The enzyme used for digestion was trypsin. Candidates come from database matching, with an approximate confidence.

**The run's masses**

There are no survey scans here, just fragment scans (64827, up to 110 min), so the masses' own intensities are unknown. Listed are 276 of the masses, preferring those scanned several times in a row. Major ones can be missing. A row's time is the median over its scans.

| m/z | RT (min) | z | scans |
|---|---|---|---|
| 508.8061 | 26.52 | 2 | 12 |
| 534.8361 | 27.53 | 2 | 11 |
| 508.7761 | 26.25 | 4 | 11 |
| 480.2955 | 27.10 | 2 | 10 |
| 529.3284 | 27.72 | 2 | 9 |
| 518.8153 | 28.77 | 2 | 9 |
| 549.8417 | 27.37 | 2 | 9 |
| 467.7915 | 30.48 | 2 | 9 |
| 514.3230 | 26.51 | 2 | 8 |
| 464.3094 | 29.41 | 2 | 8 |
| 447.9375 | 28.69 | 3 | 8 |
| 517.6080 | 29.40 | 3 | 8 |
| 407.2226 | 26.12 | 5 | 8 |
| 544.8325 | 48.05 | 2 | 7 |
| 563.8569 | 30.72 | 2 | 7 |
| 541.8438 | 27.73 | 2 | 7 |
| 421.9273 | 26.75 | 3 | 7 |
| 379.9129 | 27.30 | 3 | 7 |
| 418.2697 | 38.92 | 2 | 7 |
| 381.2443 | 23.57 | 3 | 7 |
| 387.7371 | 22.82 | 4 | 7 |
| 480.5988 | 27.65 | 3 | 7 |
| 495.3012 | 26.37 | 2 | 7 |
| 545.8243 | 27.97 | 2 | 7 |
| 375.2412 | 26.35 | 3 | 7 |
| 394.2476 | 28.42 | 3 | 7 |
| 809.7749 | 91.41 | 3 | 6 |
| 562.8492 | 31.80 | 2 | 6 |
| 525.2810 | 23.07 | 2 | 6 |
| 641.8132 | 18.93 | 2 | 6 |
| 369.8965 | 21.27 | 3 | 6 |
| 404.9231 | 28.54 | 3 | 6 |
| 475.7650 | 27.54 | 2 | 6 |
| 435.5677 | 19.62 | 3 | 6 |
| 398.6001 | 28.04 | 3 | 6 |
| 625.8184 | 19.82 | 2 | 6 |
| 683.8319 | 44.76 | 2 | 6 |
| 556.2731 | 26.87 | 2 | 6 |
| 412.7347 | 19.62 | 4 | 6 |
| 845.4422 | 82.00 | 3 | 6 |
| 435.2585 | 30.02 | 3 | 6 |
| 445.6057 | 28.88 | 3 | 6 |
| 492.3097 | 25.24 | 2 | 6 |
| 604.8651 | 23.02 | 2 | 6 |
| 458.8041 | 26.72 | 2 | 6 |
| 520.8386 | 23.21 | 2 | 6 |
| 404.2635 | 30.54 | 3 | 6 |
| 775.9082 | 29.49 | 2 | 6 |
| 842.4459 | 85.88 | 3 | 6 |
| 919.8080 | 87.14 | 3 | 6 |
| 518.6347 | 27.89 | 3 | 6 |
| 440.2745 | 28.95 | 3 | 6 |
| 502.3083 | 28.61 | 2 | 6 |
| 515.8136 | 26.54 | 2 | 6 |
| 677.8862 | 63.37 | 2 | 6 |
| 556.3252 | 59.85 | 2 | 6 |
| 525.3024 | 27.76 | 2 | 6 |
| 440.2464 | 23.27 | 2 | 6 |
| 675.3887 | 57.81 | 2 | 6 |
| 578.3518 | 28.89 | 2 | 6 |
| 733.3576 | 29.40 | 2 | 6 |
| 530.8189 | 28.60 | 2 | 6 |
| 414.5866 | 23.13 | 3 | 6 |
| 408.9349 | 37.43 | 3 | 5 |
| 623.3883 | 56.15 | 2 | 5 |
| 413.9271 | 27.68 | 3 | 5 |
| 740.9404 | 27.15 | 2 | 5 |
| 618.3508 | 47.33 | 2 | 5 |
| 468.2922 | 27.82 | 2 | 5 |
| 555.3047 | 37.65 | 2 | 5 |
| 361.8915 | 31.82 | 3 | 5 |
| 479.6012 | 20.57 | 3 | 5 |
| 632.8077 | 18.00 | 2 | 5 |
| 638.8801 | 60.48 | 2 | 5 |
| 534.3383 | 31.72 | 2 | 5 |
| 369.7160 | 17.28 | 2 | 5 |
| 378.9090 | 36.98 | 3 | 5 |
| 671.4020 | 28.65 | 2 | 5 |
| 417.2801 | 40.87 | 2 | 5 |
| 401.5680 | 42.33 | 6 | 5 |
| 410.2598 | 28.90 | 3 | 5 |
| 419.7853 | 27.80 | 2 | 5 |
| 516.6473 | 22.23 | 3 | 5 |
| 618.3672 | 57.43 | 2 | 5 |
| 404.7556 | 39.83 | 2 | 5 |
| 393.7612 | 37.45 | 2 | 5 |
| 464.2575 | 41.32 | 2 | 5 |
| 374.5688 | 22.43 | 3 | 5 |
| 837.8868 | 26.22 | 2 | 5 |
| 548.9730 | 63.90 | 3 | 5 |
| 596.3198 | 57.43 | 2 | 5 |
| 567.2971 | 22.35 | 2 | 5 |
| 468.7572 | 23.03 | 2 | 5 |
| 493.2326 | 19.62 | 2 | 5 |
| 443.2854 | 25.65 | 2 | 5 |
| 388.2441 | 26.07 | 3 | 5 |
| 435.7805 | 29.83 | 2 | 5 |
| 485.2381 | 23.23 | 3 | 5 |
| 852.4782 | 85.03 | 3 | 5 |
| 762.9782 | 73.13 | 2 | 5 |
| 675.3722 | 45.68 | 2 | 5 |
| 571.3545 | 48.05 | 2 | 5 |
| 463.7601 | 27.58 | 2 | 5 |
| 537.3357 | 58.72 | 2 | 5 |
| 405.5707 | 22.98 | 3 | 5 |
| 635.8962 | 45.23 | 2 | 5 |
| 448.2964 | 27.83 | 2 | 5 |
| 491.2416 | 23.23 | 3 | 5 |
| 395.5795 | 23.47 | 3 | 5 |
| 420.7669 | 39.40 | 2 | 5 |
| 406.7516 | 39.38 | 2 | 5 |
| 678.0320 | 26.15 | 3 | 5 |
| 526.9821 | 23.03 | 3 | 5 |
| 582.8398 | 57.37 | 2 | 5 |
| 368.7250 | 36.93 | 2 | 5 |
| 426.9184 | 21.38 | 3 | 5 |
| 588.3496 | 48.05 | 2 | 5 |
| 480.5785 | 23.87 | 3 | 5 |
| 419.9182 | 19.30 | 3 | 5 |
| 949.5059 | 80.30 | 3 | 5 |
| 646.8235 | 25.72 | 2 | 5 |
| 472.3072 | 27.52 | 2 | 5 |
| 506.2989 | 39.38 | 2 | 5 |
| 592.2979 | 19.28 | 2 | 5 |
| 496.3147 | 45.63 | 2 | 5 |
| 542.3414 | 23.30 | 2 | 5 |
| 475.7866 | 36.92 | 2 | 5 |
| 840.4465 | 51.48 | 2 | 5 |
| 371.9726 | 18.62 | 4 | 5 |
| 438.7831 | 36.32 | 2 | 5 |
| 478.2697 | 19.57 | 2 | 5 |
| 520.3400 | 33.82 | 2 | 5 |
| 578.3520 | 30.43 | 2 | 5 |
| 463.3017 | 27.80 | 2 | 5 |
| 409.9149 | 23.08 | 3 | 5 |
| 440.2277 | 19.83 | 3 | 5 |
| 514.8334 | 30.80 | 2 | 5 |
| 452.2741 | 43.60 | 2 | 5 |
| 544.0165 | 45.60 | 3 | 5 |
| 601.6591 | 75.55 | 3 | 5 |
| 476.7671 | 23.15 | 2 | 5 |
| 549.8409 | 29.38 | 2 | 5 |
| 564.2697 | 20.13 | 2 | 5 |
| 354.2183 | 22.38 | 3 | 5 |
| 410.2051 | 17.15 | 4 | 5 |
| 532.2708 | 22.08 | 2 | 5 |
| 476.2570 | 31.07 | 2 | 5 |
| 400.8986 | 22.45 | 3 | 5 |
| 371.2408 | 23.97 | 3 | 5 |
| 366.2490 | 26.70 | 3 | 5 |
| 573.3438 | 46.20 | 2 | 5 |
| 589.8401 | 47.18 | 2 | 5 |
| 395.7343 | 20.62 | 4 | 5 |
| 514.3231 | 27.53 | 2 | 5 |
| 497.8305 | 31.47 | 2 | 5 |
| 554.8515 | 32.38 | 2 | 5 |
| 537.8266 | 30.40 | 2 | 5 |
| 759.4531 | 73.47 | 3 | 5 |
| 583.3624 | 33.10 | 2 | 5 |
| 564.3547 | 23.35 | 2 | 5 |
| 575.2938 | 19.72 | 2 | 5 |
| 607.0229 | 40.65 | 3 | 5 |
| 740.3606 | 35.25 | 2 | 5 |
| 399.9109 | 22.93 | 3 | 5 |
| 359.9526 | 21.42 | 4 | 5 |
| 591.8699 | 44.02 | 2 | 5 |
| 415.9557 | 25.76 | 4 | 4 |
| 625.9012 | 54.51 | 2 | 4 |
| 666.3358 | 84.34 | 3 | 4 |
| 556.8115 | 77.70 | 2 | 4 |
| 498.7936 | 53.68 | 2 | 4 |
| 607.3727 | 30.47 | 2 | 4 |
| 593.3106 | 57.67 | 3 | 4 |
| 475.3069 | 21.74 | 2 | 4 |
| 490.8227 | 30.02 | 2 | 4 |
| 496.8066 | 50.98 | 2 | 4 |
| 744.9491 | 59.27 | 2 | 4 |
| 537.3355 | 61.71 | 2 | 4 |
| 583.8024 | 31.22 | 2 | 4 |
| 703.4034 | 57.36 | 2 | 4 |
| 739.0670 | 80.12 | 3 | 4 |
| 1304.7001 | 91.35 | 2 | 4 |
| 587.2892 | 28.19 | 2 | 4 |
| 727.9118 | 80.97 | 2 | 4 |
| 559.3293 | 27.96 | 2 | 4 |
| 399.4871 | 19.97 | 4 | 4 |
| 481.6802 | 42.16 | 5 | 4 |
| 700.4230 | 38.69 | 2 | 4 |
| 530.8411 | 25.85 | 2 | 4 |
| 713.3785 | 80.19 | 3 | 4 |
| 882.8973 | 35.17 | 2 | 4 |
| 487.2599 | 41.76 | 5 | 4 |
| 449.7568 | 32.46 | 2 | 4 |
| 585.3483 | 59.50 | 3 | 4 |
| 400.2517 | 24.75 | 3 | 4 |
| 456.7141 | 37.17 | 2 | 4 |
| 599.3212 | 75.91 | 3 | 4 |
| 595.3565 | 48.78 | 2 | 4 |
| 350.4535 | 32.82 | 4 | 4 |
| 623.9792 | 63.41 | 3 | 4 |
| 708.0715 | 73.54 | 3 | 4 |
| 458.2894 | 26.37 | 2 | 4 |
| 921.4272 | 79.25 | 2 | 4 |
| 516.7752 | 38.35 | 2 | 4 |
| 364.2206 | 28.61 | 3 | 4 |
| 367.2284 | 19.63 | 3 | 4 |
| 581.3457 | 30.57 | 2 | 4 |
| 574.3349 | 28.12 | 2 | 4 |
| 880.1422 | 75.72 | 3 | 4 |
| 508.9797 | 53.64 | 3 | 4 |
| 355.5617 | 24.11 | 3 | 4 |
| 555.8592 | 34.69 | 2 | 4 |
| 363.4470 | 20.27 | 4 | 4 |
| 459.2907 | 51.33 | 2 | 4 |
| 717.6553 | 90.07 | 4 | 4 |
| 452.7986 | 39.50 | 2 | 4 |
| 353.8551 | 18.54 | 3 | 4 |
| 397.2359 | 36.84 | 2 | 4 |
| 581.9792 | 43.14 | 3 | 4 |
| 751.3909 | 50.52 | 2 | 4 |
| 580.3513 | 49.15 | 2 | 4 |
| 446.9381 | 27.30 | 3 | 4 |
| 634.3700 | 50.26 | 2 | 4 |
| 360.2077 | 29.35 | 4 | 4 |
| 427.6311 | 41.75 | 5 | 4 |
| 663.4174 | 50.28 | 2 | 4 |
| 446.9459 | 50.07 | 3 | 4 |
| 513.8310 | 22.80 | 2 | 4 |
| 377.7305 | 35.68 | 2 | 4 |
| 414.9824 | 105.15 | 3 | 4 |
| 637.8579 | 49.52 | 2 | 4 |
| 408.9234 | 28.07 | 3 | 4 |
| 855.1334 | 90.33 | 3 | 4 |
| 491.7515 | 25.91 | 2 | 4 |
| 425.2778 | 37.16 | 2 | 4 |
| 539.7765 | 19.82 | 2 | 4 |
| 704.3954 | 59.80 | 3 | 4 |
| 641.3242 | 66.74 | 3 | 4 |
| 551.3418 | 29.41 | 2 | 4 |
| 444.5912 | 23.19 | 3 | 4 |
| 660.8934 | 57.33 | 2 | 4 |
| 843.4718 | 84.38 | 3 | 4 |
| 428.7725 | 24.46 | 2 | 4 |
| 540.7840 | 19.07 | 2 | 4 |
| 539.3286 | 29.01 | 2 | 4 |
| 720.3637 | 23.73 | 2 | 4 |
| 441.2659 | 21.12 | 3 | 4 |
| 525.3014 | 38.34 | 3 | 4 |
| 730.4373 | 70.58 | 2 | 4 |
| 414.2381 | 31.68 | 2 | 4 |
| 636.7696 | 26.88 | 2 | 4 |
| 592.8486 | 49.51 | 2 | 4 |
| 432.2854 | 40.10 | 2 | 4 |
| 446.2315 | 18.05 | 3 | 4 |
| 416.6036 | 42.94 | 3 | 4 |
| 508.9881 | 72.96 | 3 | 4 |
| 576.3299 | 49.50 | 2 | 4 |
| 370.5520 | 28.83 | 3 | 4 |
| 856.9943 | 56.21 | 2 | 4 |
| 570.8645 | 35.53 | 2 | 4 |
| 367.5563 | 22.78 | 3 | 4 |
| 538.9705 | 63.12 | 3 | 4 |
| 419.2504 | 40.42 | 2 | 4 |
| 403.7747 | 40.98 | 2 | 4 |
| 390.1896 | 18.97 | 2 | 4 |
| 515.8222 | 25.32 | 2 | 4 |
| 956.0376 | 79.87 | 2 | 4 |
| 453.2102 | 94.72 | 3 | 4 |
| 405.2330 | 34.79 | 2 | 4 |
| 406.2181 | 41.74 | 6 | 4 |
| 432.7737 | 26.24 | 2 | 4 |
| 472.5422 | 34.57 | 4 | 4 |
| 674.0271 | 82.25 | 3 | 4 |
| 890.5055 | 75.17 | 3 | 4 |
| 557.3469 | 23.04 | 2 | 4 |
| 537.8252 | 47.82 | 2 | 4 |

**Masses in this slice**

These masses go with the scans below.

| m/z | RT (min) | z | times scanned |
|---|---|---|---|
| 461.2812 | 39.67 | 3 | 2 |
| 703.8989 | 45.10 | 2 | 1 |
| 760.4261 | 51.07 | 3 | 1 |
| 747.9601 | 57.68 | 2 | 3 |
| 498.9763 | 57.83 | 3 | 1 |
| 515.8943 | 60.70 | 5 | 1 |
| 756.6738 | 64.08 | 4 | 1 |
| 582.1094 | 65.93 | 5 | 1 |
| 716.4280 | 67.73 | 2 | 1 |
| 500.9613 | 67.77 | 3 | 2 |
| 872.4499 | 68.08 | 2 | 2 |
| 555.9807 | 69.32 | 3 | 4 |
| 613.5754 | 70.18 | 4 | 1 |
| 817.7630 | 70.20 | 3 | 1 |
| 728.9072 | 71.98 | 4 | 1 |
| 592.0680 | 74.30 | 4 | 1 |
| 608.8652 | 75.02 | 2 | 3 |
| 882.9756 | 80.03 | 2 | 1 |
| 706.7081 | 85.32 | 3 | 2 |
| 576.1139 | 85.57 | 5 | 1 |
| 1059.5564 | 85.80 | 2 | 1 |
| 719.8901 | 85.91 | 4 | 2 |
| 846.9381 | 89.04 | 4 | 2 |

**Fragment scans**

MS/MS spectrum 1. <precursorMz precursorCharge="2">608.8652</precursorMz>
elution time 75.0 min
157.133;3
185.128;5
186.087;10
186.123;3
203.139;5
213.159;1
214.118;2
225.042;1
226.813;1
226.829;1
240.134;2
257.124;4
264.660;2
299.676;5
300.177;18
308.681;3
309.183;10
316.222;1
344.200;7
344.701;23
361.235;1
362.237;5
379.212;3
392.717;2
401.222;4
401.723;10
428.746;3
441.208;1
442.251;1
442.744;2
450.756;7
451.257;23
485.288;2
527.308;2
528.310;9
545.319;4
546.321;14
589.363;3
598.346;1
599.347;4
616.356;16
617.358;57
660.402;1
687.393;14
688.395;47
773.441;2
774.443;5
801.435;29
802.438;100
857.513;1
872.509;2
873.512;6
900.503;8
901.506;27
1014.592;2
Shortlist:
- [TMTpro]-GPSAANVIAL: high, 99%
What each peak is:
185.128  y2-H2O
186.087  internal AN
186.123  internal NV-CO
203.139  y2
213.159  internal VI
214.118  internal NV
257.124  internal AAN
316.222  y3
362.237  b1
441.208  internal PSAAN
528.310  b3-H2O
546.321  b3
589.363  a4
599.347  b4-H2O
617.358  b4
660.402  a5
688.395  b5
774.443  a6
802.438  b6
873.512  a7
901.506  b7
1014.592  b8

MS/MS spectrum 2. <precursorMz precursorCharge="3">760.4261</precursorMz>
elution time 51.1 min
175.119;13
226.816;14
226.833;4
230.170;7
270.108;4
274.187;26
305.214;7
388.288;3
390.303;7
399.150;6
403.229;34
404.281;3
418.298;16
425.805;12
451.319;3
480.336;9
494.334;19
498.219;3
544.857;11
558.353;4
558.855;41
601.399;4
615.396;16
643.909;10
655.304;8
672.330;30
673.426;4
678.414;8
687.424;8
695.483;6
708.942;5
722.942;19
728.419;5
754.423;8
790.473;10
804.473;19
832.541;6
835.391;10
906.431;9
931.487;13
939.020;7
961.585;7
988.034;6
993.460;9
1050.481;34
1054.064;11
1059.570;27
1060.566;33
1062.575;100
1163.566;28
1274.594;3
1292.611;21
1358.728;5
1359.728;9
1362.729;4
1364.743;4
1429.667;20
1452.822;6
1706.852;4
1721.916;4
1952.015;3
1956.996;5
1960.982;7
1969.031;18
Shortlist:
- [TMTpro]-IK[TMTpro]HEIGSAYPGDEVR: high, 99%
What each peak is:
175.119  y1
270.108  internal PGD
274.187  y2
305.214  whole tag
390.303  a1
399.150  internal PGDE
403.229  y3
418.298  b1
425.805  b2^2+
494.334  b3^2+
498.219  internal PGDEV
558.855  b4^2+
615.396  b5^2+
643.909  b6^2+
655.304  y6-NH3
672.330  y6
678.414  b7-H2O^2+
687.424  b7^2+
722.942  b8^2+
754.423  precursor-H2O^3+
804.473  b9^2+
835.391  y7
906.431  y8
931.487  y14^2+
939.020  b12^2+
993.460  y9
1050.481  y10
1163.566  y11
1274.594  y12-H2O
1292.611  y12
1429.667  y13

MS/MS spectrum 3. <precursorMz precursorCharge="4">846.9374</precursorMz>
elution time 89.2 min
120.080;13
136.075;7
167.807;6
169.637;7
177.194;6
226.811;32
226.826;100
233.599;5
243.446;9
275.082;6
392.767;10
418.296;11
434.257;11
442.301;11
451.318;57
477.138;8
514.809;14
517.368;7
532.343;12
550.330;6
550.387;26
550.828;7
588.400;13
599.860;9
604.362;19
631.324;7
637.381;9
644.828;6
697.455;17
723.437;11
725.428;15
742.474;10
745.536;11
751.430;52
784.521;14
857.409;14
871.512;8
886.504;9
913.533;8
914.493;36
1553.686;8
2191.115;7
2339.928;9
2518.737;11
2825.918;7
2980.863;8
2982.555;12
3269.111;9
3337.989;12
Shortlist:
- [TMTpro]-EIGFYPVGTGPYELDTWNQTDFVK[TMTpro]: fairly high, 90%
What each peak is:
120.080  imm F
136.075  imm Y
434.257  b1
451.318  y1
550.387  y2
604.362  b3
697.455  y3
723.437  a4
751.430  b4
886.504  a5
913.533  y5
914.493  b5

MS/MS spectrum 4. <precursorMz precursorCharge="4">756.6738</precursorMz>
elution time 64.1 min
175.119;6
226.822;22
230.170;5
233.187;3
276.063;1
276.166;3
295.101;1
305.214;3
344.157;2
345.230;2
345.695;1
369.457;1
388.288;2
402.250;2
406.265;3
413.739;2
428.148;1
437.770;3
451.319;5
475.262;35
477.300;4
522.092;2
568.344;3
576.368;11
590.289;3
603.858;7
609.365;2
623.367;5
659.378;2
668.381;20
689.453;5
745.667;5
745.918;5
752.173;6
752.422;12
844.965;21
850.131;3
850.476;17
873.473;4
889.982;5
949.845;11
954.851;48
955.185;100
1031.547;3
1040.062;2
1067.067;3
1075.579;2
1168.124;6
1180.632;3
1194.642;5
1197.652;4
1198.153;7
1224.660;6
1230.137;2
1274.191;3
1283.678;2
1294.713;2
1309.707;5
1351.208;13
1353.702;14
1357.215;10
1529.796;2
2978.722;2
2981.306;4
Shortlist:
- [TMTpro]-TAVINAASGRQTVDEALK[TMTpro]DAQTR: high, 99%
What each peak is:
175.119  y1
276.166  y2
305.214  whole tag
344.157  internal NAAS
406.265  b1
475.262  y4
477.300  b2
568.344  y7^2+
576.368  b3
590.289  y5
603.858  y8^2+
623.367  b10^2+
659.378  y9-H2O^2+
668.381  y9^2+
689.453  b4
752.173  precursor-H2O^4+
752.422  precursor-NH3^4+
844.965  b14^2+
850.476  b19^3+
873.473  y22^3+
889.982  y13^2+
1031.547  y16-NH3^2+
1040.062  y16^2+
1067.067  y17-NH3^2+
1075.579  y17^2+
1168.124  y19^2+
1224.660  y20^2+
1274.191  y21^2+
1309.707  y22^2+

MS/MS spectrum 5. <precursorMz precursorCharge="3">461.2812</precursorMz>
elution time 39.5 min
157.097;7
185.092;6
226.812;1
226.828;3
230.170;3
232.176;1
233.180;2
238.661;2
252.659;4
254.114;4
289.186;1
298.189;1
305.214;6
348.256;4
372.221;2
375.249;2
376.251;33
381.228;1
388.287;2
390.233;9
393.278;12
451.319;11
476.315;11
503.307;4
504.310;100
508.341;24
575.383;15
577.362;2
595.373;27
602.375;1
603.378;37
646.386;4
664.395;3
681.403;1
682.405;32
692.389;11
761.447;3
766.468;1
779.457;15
Shortlist:
- [TMTpro]-AQVPSSGK[TMTpro]: high, 99%
What each peak is:
157.097  internal PS-CO
185.092  internal PS
289.186  y3-H2O^2+
298.189  y3^2+
305.214  whole tag
348.256  a1
376.251  b1
381.228  y5-H2O^2+
390.233  y5^2+
451.319  y1
476.315  a2
504.310  b2
508.341  y2
575.383  a3
577.362  y3-H2O
595.373  y3
603.378  b3
664.395  y4-H2O
682.405  y4
761.447  y5-H2O
779.457  y5

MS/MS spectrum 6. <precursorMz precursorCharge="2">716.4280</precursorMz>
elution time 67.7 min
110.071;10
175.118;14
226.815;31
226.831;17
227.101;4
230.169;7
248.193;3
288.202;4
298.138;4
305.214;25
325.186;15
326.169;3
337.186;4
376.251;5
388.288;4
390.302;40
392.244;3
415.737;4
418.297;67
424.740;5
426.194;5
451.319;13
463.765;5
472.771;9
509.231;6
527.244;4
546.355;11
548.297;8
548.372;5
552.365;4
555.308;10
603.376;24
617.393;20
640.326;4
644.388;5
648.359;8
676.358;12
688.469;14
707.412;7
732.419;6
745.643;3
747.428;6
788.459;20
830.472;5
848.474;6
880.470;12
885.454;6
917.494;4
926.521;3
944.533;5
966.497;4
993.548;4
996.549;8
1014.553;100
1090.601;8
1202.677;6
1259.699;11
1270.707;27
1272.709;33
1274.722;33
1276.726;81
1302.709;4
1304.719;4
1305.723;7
Shortlist:
- [TMTpro]-IPEAQTILSR: high, 99%
What each peak is:
175.118  y1
298.138  internal PEA
305.214  whole tag
390.302  a1
418.297  b1
426.194  internal PEAQ
527.244  internal PEAQT
640.326  internal PEAQTI
644.388  b3
788.459  y7
917.494  y8
926.521  b6-H2O
944.533  b6
996.549  y9-H2O
1014.553  y9

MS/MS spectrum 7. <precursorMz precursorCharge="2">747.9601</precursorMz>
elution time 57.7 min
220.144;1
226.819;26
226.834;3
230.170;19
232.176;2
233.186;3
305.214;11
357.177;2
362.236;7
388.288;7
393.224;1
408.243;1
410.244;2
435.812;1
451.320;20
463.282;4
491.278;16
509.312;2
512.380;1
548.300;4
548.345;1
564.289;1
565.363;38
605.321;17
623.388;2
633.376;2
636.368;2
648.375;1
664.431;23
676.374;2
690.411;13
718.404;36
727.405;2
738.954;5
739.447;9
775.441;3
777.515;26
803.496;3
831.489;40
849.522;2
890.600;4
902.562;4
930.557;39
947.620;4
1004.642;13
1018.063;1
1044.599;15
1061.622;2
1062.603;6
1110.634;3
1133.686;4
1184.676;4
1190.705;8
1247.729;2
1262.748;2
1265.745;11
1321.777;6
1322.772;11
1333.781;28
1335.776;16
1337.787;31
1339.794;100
Shortlist:
- [TMTpro]-GEGGILVNK[TMTpro]: high, 99%
What each peak is:
305.214  whole tag
357.177  internal EGGI
362.236  b1
451.320  y1
463.282  a2
491.278  b2
548.300  b3
565.363  y2
605.321  b4
664.431  y3
690.411  a5
718.404  b5
738.954  precursor-H2O^2+
739.447  precursor-NH3^2+
777.515  y4
803.496  a6
831.489  b6
890.600  y5
902.562  a7
930.557  b7
947.620  y6
1004.642  y7
1044.599  b8
1133.686  y8

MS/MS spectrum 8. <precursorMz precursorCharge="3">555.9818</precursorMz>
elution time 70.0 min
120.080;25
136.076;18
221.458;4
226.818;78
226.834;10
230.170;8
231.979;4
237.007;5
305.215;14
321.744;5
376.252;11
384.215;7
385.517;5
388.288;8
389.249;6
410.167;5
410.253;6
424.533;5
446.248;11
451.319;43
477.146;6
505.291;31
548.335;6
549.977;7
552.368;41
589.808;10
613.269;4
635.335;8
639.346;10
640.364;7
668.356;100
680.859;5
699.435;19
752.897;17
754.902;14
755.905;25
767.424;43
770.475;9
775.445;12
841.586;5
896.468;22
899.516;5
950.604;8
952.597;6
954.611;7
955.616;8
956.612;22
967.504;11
Shortlist:
- [TMTpro]-AEYVEAFTK[TMTpro]: high, 99%
What each peak is:
120.080  imm F
136.076  imm Y
305.215  whole tag
376.252  b1
451.319  y1
505.291  b2
549.977  precursor-H2O^3+
552.368  y2
640.364  a3
668.356  b3
699.435  y3
767.424  b4
770.475  y4
896.468  b5
899.516  y5
967.504  b6

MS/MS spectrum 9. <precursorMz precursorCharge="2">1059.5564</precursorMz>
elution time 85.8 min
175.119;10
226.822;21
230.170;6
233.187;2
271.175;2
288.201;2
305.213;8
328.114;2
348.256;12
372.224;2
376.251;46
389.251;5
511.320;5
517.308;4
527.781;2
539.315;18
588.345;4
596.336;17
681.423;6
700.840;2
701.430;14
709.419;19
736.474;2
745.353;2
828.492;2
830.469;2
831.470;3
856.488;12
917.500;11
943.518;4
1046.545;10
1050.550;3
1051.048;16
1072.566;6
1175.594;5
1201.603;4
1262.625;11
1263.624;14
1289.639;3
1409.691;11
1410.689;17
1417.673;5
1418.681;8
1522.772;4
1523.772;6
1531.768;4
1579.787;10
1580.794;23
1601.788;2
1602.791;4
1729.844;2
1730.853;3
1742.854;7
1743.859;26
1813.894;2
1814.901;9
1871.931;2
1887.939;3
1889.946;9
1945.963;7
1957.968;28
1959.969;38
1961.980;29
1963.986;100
Shortlist:
- [TMTpro]-AYGLFSEESELAQTLR: high, 99%
What each peak is:
175.119  y1
271.175  y2-NH3
288.201  y2
305.213  whole tag
348.256  a1
372.224  y3-NH3
376.251  b1
389.251  y3
511.320  a2
517.308  y4
539.315  b2
588.345  y5
596.336  b3
681.423  a4
701.430  y6
709.419  b4
828.492  a5
830.469  y7
856.488  b5
917.500  y8
943.518  b6
1046.545  y9
1050.550  precursor-H2O^2+
1051.048  precursor-NH3^2+
1072.566  b7
1175.594  y10
1201.603  b8
1262.625  y11
1263.624  y11 13C
1409.691  y12
1410.689  y12 13C
1417.673  b10
1418.681  b10 13C
1522.772  y13
1523.772  y13 13C
1579.787  y14
1601.788  b12
1602.791  b12 13C
1729.844  b13
1730.853  b13 13C
1742.854  y15
1813.894  b14-NH3

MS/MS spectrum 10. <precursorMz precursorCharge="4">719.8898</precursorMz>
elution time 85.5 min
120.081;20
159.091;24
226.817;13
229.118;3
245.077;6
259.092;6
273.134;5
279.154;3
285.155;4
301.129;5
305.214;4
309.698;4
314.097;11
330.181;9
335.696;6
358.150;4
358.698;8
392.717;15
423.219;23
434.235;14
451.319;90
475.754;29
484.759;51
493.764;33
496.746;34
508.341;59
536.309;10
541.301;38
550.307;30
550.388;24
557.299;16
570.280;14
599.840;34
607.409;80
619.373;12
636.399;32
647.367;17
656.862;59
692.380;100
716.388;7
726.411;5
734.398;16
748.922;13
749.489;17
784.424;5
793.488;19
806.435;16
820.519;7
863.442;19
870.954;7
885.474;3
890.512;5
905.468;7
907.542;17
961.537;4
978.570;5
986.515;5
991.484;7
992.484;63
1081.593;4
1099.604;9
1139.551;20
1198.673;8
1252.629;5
Shortlist:
- [TMTpro]-DHINTTIVNAIDESAANWGVK[TMTpro]: high, 99%
What each peak is:
159.091  imm W
229.118  internal ID
245.077  internal DE
273.134  internal NW-CO
279.154  b2^2+
285.155  internal VNA
301.129  internal NW
305.214  whole tag
335.696  b3^2+
358.150  internal NWG
392.717  b4^2+
434.235  b5-H2O^2+
451.319  y1
484.759  b6-H2O^2+
493.764  b6^2+
541.301  b7-H2O^2+
550.307  b7^2+
550.388  y2
557.299  b2
599.840  b8^2+
607.409  y3
656.862  b9^2+
692.380  b10^2+
748.922  b11^2+
784.424  b4
793.488  y4
806.435  b12^2+
870.954  b13^2+
885.474  b5
890.512  y5-NH3
905.468  b14-H2O^2+
961.537  y6-NH3
978.570  y6
986.515  b6
1081.593  b7-H2O
1099.604  b7
1198.673  b8
Probable second peptide in the scan: [TMTpro]-GVDASEEFLSALQGK[TMTpro] (3+), giving y2 508.341, y3 636.399, b4 647.367, b5 734.398, y5 820.519, b6 863.442, b7 992.484, b8 1139.551, b9 1252.629

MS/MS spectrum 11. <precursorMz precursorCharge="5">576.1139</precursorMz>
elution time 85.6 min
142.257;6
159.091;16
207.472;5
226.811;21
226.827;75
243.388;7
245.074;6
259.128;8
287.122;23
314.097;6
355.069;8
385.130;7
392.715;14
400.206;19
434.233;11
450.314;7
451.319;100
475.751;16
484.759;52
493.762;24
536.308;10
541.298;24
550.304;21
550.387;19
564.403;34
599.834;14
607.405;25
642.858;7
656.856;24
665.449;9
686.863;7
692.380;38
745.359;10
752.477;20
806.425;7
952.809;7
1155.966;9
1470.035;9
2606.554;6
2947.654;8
The same neutral mass as scan 10, at another charge and at about the same time. Shared peaks include that scan's b7^2+, b8^2+, b9^2+, b10^2+, b12^2+, y1, y2 and y3.
Shortlist:
- [TMTpro]-DHINTTIVNAIDESAANWGVK[TMTpro]: high, 99%
What each peak is:
159.091  imm W
245.074  internal DE
392.715  b4^2+
434.233  b5-H2O^2+
451.319  y1
484.759  b6-H2O^2+
493.762  b6^2+
541.298  b7-H2O^2+
550.304  b7^2+
550.387  y2
599.834  b8^2+
607.405  y3
656.856  b9^2+
692.380  b10^2+
806.425  b12^2+

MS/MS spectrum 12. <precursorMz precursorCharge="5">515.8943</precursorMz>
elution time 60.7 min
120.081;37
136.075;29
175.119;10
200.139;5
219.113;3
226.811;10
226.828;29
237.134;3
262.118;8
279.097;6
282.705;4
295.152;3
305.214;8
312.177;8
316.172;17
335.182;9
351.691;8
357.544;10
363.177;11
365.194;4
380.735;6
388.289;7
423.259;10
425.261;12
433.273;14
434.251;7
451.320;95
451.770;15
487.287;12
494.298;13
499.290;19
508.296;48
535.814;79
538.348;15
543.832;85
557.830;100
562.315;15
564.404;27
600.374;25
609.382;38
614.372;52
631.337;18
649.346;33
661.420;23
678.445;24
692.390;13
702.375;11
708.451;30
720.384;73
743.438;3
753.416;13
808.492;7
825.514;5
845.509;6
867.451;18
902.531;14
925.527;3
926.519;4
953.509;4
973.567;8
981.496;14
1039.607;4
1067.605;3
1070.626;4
Shortlist:
- [TMTpro]-EGIRPGTVIYDPAGHVAIIHR: high, 99%
What each peak is:
136.075  imm Y
175.119  y1
237.134  internal HV
279.097  internal YD
295.152  y2-NH3
305.214  whole tag
312.177  y2
357.544  y10^3+
363.177  internal PAGH
365.194  internal AGHV
380.735  b4^2+
423.259  y7^2+
425.261  y3
451.770  y8^2+
487.287  y9^2+
499.290  b7-H2O^2+
508.296  b7^2+
535.814  y10^2+
538.348  y4
557.830  b8^2+
609.382  y5
614.372  b9^2+
708.451  y6
743.438  b4-NH3
753.416  b11^2+
845.509  y7
902.531  y8
973.567  y9
1070.626  y10
Probable second peptide in the scan: [TMTpro]-QESAFNLK[TMTpro] (3+), giving y1 451.320, b2 562.315, y2 564.404, b3 649.346, y3 678.445, b4 720.384, y4 825.514, b5 867.451, b6 981.496

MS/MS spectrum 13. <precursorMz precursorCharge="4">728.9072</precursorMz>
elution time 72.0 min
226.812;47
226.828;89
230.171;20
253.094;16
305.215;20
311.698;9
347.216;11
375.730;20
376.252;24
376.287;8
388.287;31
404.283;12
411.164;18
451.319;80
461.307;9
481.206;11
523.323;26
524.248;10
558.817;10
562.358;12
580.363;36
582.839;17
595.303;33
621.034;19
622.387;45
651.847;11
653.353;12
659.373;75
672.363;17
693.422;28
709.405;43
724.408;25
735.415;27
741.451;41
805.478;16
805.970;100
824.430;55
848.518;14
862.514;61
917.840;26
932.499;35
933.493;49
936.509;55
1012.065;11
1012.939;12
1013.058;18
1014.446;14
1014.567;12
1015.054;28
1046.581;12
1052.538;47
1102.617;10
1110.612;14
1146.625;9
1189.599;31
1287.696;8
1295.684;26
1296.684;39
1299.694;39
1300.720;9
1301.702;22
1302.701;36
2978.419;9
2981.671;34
Shortlist:
- [TMTpro]-AFVAGADIK[TMTpro]EIHDLDEEK[TMTpro]: high, 99%
What each peak is:
253.094  internal HD
305.215  whole tag
376.252  b1
451.319  y1
481.206  internal HDLD
523.323  b2
562.358  y2-H2O
580.363  y2
595.303  y7^2+
621.034  b12^3+
622.387  b3
651.847  y8^2+
659.373  b13^3+
693.422  b4
709.405  y3
724.408  precursor-H2O^4+
735.415  b15^3+
741.451  b9^2+
805.970  b10^2+
824.430  y4
862.514  b11^2+
936.509  b7
1046.581  y12^2+
1052.538  y6
1102.617  b15^2+
1110.612  y14^2+
1189.599  y7
1302.701  y8

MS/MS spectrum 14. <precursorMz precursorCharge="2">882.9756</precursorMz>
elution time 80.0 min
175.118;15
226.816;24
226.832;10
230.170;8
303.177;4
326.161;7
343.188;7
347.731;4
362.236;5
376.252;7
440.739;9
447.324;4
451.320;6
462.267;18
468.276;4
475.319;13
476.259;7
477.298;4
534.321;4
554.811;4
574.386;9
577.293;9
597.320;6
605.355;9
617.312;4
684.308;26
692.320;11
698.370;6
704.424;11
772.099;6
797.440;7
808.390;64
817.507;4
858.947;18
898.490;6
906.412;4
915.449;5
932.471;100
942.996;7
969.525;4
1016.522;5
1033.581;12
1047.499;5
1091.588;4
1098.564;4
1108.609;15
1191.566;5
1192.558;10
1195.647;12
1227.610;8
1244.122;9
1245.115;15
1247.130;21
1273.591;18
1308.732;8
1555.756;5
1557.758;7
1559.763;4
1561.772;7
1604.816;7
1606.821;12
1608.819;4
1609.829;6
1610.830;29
Shortlist:
- [TMTpro]-GIVWVVDDDSSIR: high, 99%
What each peak is:
175.118  y1
362.236  b1
447.324  a2
462.267  y4
475.319  b2
574.386  b3
577.293  y5
692.320  y6
906.412  y8
1191.566  y10
1273.591  y11-NH3
Probable second peptide in the scan: [TMTpro]-ATGAVITDWRPEDPAFWQQR (3+), giving y2 303.177, b2 477.298, b3 534.321, b4 605.355, y4 617.312, b5 704.424, b6 817.507, y7 932.471, b8 1033.581, y8 1047.499

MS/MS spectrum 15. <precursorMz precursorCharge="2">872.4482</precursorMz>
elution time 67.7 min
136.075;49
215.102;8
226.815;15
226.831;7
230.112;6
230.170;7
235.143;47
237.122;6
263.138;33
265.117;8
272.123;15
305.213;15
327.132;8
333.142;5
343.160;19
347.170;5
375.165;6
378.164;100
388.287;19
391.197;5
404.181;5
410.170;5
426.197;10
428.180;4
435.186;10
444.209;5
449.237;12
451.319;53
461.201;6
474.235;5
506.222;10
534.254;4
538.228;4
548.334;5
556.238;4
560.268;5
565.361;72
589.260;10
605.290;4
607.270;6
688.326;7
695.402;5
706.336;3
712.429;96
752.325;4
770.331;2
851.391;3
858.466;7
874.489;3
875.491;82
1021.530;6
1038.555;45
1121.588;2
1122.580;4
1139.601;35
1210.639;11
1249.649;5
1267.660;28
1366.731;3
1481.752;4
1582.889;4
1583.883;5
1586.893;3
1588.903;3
Shortlist:
- YVDVGATYYFNK[TMTpro]: high, 99%
What each peak is:
136.075  imm Y
215.102  internal VD
230.112  internal GAT
235.143  a2
237.122  internal TY-CO
263.138  b2
265.117  internal TY
272.123  internal DVG
305.213  whole tag
327.132  internal YY
343.160  internal DVGA
378.164  b3
410.170  internal TYY-H2O
428.180  internal TYY
451.319  y1
534.254  b5
548.334  y2-NH3
565.361  y2
605.290  b6
688.326  b7-H2O
695.402  y3-NH3
706.336  b7
712.429  y3
851.391  b8-H2O
858.466  y4-NH3
875.491  y4
1021.530  y5-NH3
1038.555  y5
1121.588  y6-H2O
1122.580  y6-NH3
1139.601  y6
1210.639  y7
1249.649  y8-H2O
1267.660  y8
1366.731  y9
1481.752  y10

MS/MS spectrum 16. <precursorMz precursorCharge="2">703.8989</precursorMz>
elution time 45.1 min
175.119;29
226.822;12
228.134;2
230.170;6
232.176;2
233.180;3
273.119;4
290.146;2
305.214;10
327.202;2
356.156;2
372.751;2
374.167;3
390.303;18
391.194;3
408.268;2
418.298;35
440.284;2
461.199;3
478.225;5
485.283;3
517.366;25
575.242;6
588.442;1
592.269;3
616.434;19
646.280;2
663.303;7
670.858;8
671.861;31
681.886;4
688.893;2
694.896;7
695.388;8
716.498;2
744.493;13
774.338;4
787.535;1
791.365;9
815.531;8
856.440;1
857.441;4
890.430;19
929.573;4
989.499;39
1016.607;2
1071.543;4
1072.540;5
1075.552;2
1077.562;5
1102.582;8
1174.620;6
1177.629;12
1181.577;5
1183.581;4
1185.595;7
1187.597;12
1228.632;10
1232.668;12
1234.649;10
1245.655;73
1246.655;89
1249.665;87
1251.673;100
Shortlist:
- [TMTpro]-IVVQANSTDR: high, 99%
What each peak is:
175.119  y1
273.119  y2-NH3
290.146  y2
305.214  whole tag
327.202  internal VVQ
374.167  y3-NH3
390.303  a1
391.194  y3
418.298  b1
461.199  y4-NH3
478.225  y4
517.366  b2
575.242  y5-NH3
588.442  a3
592.269  y5
616.434  b3
646.280  y6-NH3
663.303  y6
694.896  precursor-H2O^2+
695.388  precursor-NH3^2+
716.498  a4
744.493  b4
774.338  y7-NH3
787.535  a5
791.365  y7
815.531  b5
890.430  y8
929.573  b6
989.499  y9
1016.607  b7
1232.668  b9

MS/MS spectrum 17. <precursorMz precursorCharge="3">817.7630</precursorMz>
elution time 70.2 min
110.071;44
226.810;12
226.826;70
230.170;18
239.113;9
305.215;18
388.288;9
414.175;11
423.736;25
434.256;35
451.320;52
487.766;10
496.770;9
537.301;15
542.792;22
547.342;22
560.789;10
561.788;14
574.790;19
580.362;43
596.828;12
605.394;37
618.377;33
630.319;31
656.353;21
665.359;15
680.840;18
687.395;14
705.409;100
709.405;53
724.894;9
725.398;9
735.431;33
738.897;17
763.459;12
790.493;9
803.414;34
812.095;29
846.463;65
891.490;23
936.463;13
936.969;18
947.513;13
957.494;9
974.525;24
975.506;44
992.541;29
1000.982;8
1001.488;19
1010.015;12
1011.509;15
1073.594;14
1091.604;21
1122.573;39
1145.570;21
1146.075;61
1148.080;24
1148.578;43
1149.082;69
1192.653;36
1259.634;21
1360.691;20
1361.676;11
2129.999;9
Shortlist:
- [TMTpro]-ELASWTVTHFEHEEK[TMTpro]: high, 99%
What each peak is:
110.071  imm H
239.113  internal TH
305.215  whole tag
414.175  internal HFE
423.736  y4^2+
434.256  b1
451.320  y1
547.342  b2
561.788  y6^2+
580.362  y2
618.377  b3
630.319  y7^2+
656.353  b9-H2O^2+
665.359  b9^2+
680.840  y8^2+
687.395  b4-H2O
705.409  b4
709.405  y3
738.897  b10^2+
803.414  b11^2+
812.095  precursor-NH3^3+
846.463  y4
891.490  b5
936.463  b13^2+
936.969  b13^2+ 13C
957.494  y5-H2O
974.525  b6-H2O
975.506  y5
992.541  b6
1000.982  b14^2+
1001.488  b14^2+ 13C
1073.594  b7-H2O
1091.604  b7
1122.573  y6
1192.653  b8
1259.634  y7
1360.691  y8

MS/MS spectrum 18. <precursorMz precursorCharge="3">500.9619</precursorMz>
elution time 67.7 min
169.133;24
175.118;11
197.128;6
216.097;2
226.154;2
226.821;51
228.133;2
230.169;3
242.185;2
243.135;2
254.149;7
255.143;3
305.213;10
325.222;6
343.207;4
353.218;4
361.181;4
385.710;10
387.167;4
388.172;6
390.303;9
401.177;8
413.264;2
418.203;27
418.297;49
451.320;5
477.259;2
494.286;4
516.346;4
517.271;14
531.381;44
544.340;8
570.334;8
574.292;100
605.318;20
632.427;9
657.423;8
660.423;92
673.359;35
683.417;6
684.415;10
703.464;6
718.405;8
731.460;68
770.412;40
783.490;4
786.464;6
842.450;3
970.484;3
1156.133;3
Shortlist:
- [TMTpro]-LLEAPVGVGGER: high, 99%
What each peak is:
169.133  internal PV-CO
175.118  y1
197.128  internal PV
243.135  internal LE
254.149  internal PVG
305.213  whole tag
353.218  internal PVGV
361.181  y3
385.710  y8^2+
390.303  a1
401.177  y4-NH3
418.203  y4
418.297  b1
517.271  y5
531.381  b2
574.292  y6
632.427  a3
660.423  b3
673.359  y7
703.464  a4
731.460  b4
770.412  y8
970.484  y10
Probable second peptide in the scan: [TMTpro]-DGQIVLNIAPR (3+), giving y3 343.207, b2 477.259, y5 570.334, b3 605.318, y6 683.417, b4 718.405

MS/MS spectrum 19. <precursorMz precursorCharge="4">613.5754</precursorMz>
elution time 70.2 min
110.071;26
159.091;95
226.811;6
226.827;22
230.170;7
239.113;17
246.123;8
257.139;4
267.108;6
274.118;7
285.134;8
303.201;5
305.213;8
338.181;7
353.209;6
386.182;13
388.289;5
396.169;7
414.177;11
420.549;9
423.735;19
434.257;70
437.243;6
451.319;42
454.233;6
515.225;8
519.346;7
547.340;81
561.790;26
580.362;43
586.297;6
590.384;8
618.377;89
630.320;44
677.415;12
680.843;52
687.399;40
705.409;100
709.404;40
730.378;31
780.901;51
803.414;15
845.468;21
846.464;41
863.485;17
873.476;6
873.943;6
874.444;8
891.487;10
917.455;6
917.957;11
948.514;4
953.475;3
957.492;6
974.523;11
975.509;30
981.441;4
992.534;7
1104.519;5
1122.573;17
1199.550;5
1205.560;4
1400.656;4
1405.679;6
Same neutral mass as scan 17, in a different charge state and at about the same time. Recurring here: scan 17's y3, y4, y4^2+, y5, y6, y6^2+, y7^2+ and y8^2+.
Shortlist:
- [TMTpro]-ELASWTVTHFEHEEK[TMTpro]: high, 99%
What each peak is:
110.071  imm H
159.091  imm W
239.113  internal TH
246.123  internal SW-CO
257.139  internal HF-CO
267.108  internal EH
274.118  internal SW
285.134  internal HF
305.213  whole tag
338.181  internal VTH
386.182  internal THF
396.169  internal HFE-H2O
414.177  internal HFE
420.549  y7^3+
423.735  y4^2+
434.257  b1
451.319  y1
454.233  y8^3+
515.225  internal THFE
519.346  a2
547.340  b2
561.790  y6^2+
580.362  y2
590.384  a3
618.377  b3
630.320  y7^2+
677.415  a4
680.843  y8^2+
687.399  b4-H2O
705.409  b4
709.404  y3
730.378  y9^2+
780.901  y10^2+
803.414  b11^2+
846.464  y4
873.476  b5-H2O
873.943  y11^2+
874.444  y11^2+ 13C
891.487  b5
917.455  y12^2+
917.957  y12^2+ 13C
957.492  y5-H2O
974.523  b6-H2O
975.509  y5
992.534  b6
1122.573  y6

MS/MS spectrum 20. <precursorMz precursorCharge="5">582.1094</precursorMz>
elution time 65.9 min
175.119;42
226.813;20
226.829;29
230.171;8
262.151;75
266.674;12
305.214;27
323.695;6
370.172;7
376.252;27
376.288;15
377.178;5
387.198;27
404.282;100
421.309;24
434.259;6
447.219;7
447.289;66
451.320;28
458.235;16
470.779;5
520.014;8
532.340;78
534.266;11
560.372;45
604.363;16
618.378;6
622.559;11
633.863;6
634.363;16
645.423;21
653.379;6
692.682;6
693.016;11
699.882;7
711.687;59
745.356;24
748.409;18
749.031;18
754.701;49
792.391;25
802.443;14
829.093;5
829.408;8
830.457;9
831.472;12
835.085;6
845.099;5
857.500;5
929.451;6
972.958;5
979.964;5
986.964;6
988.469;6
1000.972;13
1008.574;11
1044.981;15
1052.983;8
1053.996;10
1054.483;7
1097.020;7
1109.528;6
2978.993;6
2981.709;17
Shortlist: no confident match

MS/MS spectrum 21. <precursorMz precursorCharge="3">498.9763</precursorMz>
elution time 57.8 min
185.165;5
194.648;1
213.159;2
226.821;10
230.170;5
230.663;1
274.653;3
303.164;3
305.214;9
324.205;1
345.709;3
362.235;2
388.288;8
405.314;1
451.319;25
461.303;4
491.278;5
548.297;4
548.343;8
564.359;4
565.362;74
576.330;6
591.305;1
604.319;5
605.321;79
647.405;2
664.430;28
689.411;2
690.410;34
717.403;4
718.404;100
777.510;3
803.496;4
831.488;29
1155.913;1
Same neutral mass as scan 7, in a different charge state and at about the same time. Shared peaks include scan 7's b3, b4, b5, b6, y1, y2, y3 and y4.
Shortlist:
- [TMTpro]-GEGGILVNK[TMTpro]: high, 99%
What each peak is:
185.165  internal LV-CO
213.159  internal LV
305.214  whole tag
324.205  y3-NH3^2+
362.235  b1
451.319  y1
491.278  b2
548.297  b3
565.362  y2
605.321  b4
647.405  y3-NH3
664.430  y3
690.410  a5
718.404  b5
777.510  y4
803.496  a6
831.488  b6

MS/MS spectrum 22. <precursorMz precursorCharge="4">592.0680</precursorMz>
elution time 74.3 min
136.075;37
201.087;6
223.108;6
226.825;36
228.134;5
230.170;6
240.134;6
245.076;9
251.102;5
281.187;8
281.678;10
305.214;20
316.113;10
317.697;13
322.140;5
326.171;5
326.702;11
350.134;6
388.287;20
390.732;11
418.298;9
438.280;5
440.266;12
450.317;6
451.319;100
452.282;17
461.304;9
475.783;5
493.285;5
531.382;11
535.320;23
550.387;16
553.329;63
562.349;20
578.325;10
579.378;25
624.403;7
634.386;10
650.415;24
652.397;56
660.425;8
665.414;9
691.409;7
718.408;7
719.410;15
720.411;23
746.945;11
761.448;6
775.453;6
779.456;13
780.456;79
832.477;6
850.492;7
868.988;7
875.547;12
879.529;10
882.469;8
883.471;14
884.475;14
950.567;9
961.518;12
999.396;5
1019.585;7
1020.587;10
Shortlist:
- [TMTpro]-FTVQVASYADEAEAQK[TMTpro]: high, 99%
What each peak is:
136.075  imm Y
201.087  internal EA
223.108  internal SY-CO
228.134  internal VQ
245.076  internal DE
251.102  internal SY
281.678  y2-NH3^2+
305.214  whole tag
316.113  internal ADE
322.140  internal ASY
350.134  internal YAD
451.319  y1
452.282  b1
535.320  b2-H2O
553.329  b2
562.349  y2-NH3
579.378  y2
624.403  a3
634.386  b3-H2O
650.415  y3
652.397  b3
761.448  y4-H2O
779.456  y4
780.456  b4
832.477  y5-H2O
850.492  y5
879.529  b5
950.567  b6
961.518  y6-H2O
1019.585  b7-H2O

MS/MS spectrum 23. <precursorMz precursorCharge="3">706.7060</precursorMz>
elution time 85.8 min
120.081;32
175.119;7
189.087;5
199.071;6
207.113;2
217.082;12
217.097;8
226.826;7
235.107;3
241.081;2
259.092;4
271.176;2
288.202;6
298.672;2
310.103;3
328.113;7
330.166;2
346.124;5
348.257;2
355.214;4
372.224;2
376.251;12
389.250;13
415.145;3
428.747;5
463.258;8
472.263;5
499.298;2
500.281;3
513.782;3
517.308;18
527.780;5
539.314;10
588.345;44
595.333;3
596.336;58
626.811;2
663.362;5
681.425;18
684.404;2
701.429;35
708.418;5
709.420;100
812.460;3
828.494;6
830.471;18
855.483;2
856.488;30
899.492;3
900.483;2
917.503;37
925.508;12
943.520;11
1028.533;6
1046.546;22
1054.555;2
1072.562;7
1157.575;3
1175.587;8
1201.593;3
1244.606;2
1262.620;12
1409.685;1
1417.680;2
The same neutral mass as scan 9, in a different charge state and at about the same time. Recurring here: scan 9's y5, y6, y7, y8, y9, y10, y11 and y12.
Shortlist:
- [TMTpro]-AYGLFSEESELAQTLR: high, 99%
What each peak is:
120.081  imm F
175.119  y1
189.087  internal SE-CO
199.071  internal SE-H2O
207.113  internal FS-CO
217.082  internal SE
217.097  internal FS-H2O
235.107  internal FS
241.081  internal EE-H2O
259.092  internal EE
271.176  y2-NH3
288.202  y2
328.113  internal SEE-H2O
330.166  internal SEL
346.124  internal SEE
348.257  a1
372.224  y3-NH3
376.251  b1
389.250  y3
499.298  y4-H2O
500.281  y4-NH3
517.308  y4
539.314  b2
588.345  y5
596.336  b3
681.425  a4
684.404  y6-NH3
701.429  y6
709.420  b4
812.460  y7-H2O
828.494  a5
830.471  y7
856.488  b5
899.492  y8-H2O
900.483  y8-NH3
917.503  y8
925.508  b6-H2O
943.520  b6
1028.533  y9-H2O
1046.546  y9
1054.555  b7-H2O
1072.562  b7
1157.575  y10-H2O
1175.587  y10
1201.593  b8
1244.606  y11-H2O
1262.620  y11
1409.685  y12
1417.680  b10

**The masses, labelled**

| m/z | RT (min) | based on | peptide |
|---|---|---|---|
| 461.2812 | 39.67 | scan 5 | [TMTpro]-AQVPSSGK[TMTpro] |
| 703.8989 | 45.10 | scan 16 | [TMTpro]-IVVQANSTDR |
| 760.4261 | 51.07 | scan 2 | [TMTpro]-IK[TMTpro]HEIGSAYPGDEVR |
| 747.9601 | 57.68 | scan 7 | [TMTpro]-GEGGILVNK[TMTpro] |
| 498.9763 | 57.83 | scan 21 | [TMTpro]-GEGGILVNK[TMTpro] |
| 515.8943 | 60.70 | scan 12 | [TMTpro]-EGIRPGTVIYDPAGHVAIIHR |
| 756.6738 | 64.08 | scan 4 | [TMTpro]-TAVINAASGRQTVDEALK[TMTpro]DAQTR |
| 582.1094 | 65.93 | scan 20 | unassigned |
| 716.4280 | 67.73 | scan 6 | [TMTpro]-IPEAQTILSR |
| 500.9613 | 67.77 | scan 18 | [TMTpro]-LLEAPVGVGGER |
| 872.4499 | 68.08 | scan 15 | YVDVGATYYFNK[TMTpro] |
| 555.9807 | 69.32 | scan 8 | [TMTpro]-AEYVEAFTK[TMTpro] |
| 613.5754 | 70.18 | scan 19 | [TMTpro]-ELASWTVTHFEHEEK[TMTpro] |
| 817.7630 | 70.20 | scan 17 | [TMTpro]-ELASWTVTHFEHEEK[TMTpro] |
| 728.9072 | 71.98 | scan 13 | [TMTpro]-AFVAGADIK[TMTpro]EIHDLDEEK[TMTpro] |
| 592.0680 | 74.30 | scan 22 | [TMTpro]-FTVQVASYADEAEAQK[TMTpro] |
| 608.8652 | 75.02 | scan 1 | [TMTpro]-GPSAANVIAL |
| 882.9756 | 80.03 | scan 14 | [TMTpro]-GIVWVVDDDSSIR |
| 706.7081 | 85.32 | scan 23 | [TMTpro]-AYGLFSEESELAQTLR |
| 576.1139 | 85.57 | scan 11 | [TMTpro]-DHINTTIVNAIDESAANWGVK[TMTpro] |
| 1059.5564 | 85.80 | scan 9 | [TMTpro]-AYGLFSEESELAQTLR |
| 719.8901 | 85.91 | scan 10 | [TMTpro]-DHINTTIVNAIDESAANWGVK[TMTpro] |
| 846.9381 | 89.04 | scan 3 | [TMTpro]-EIGFYPVGTGPYELDTWNQTDFVK[TMTpro] |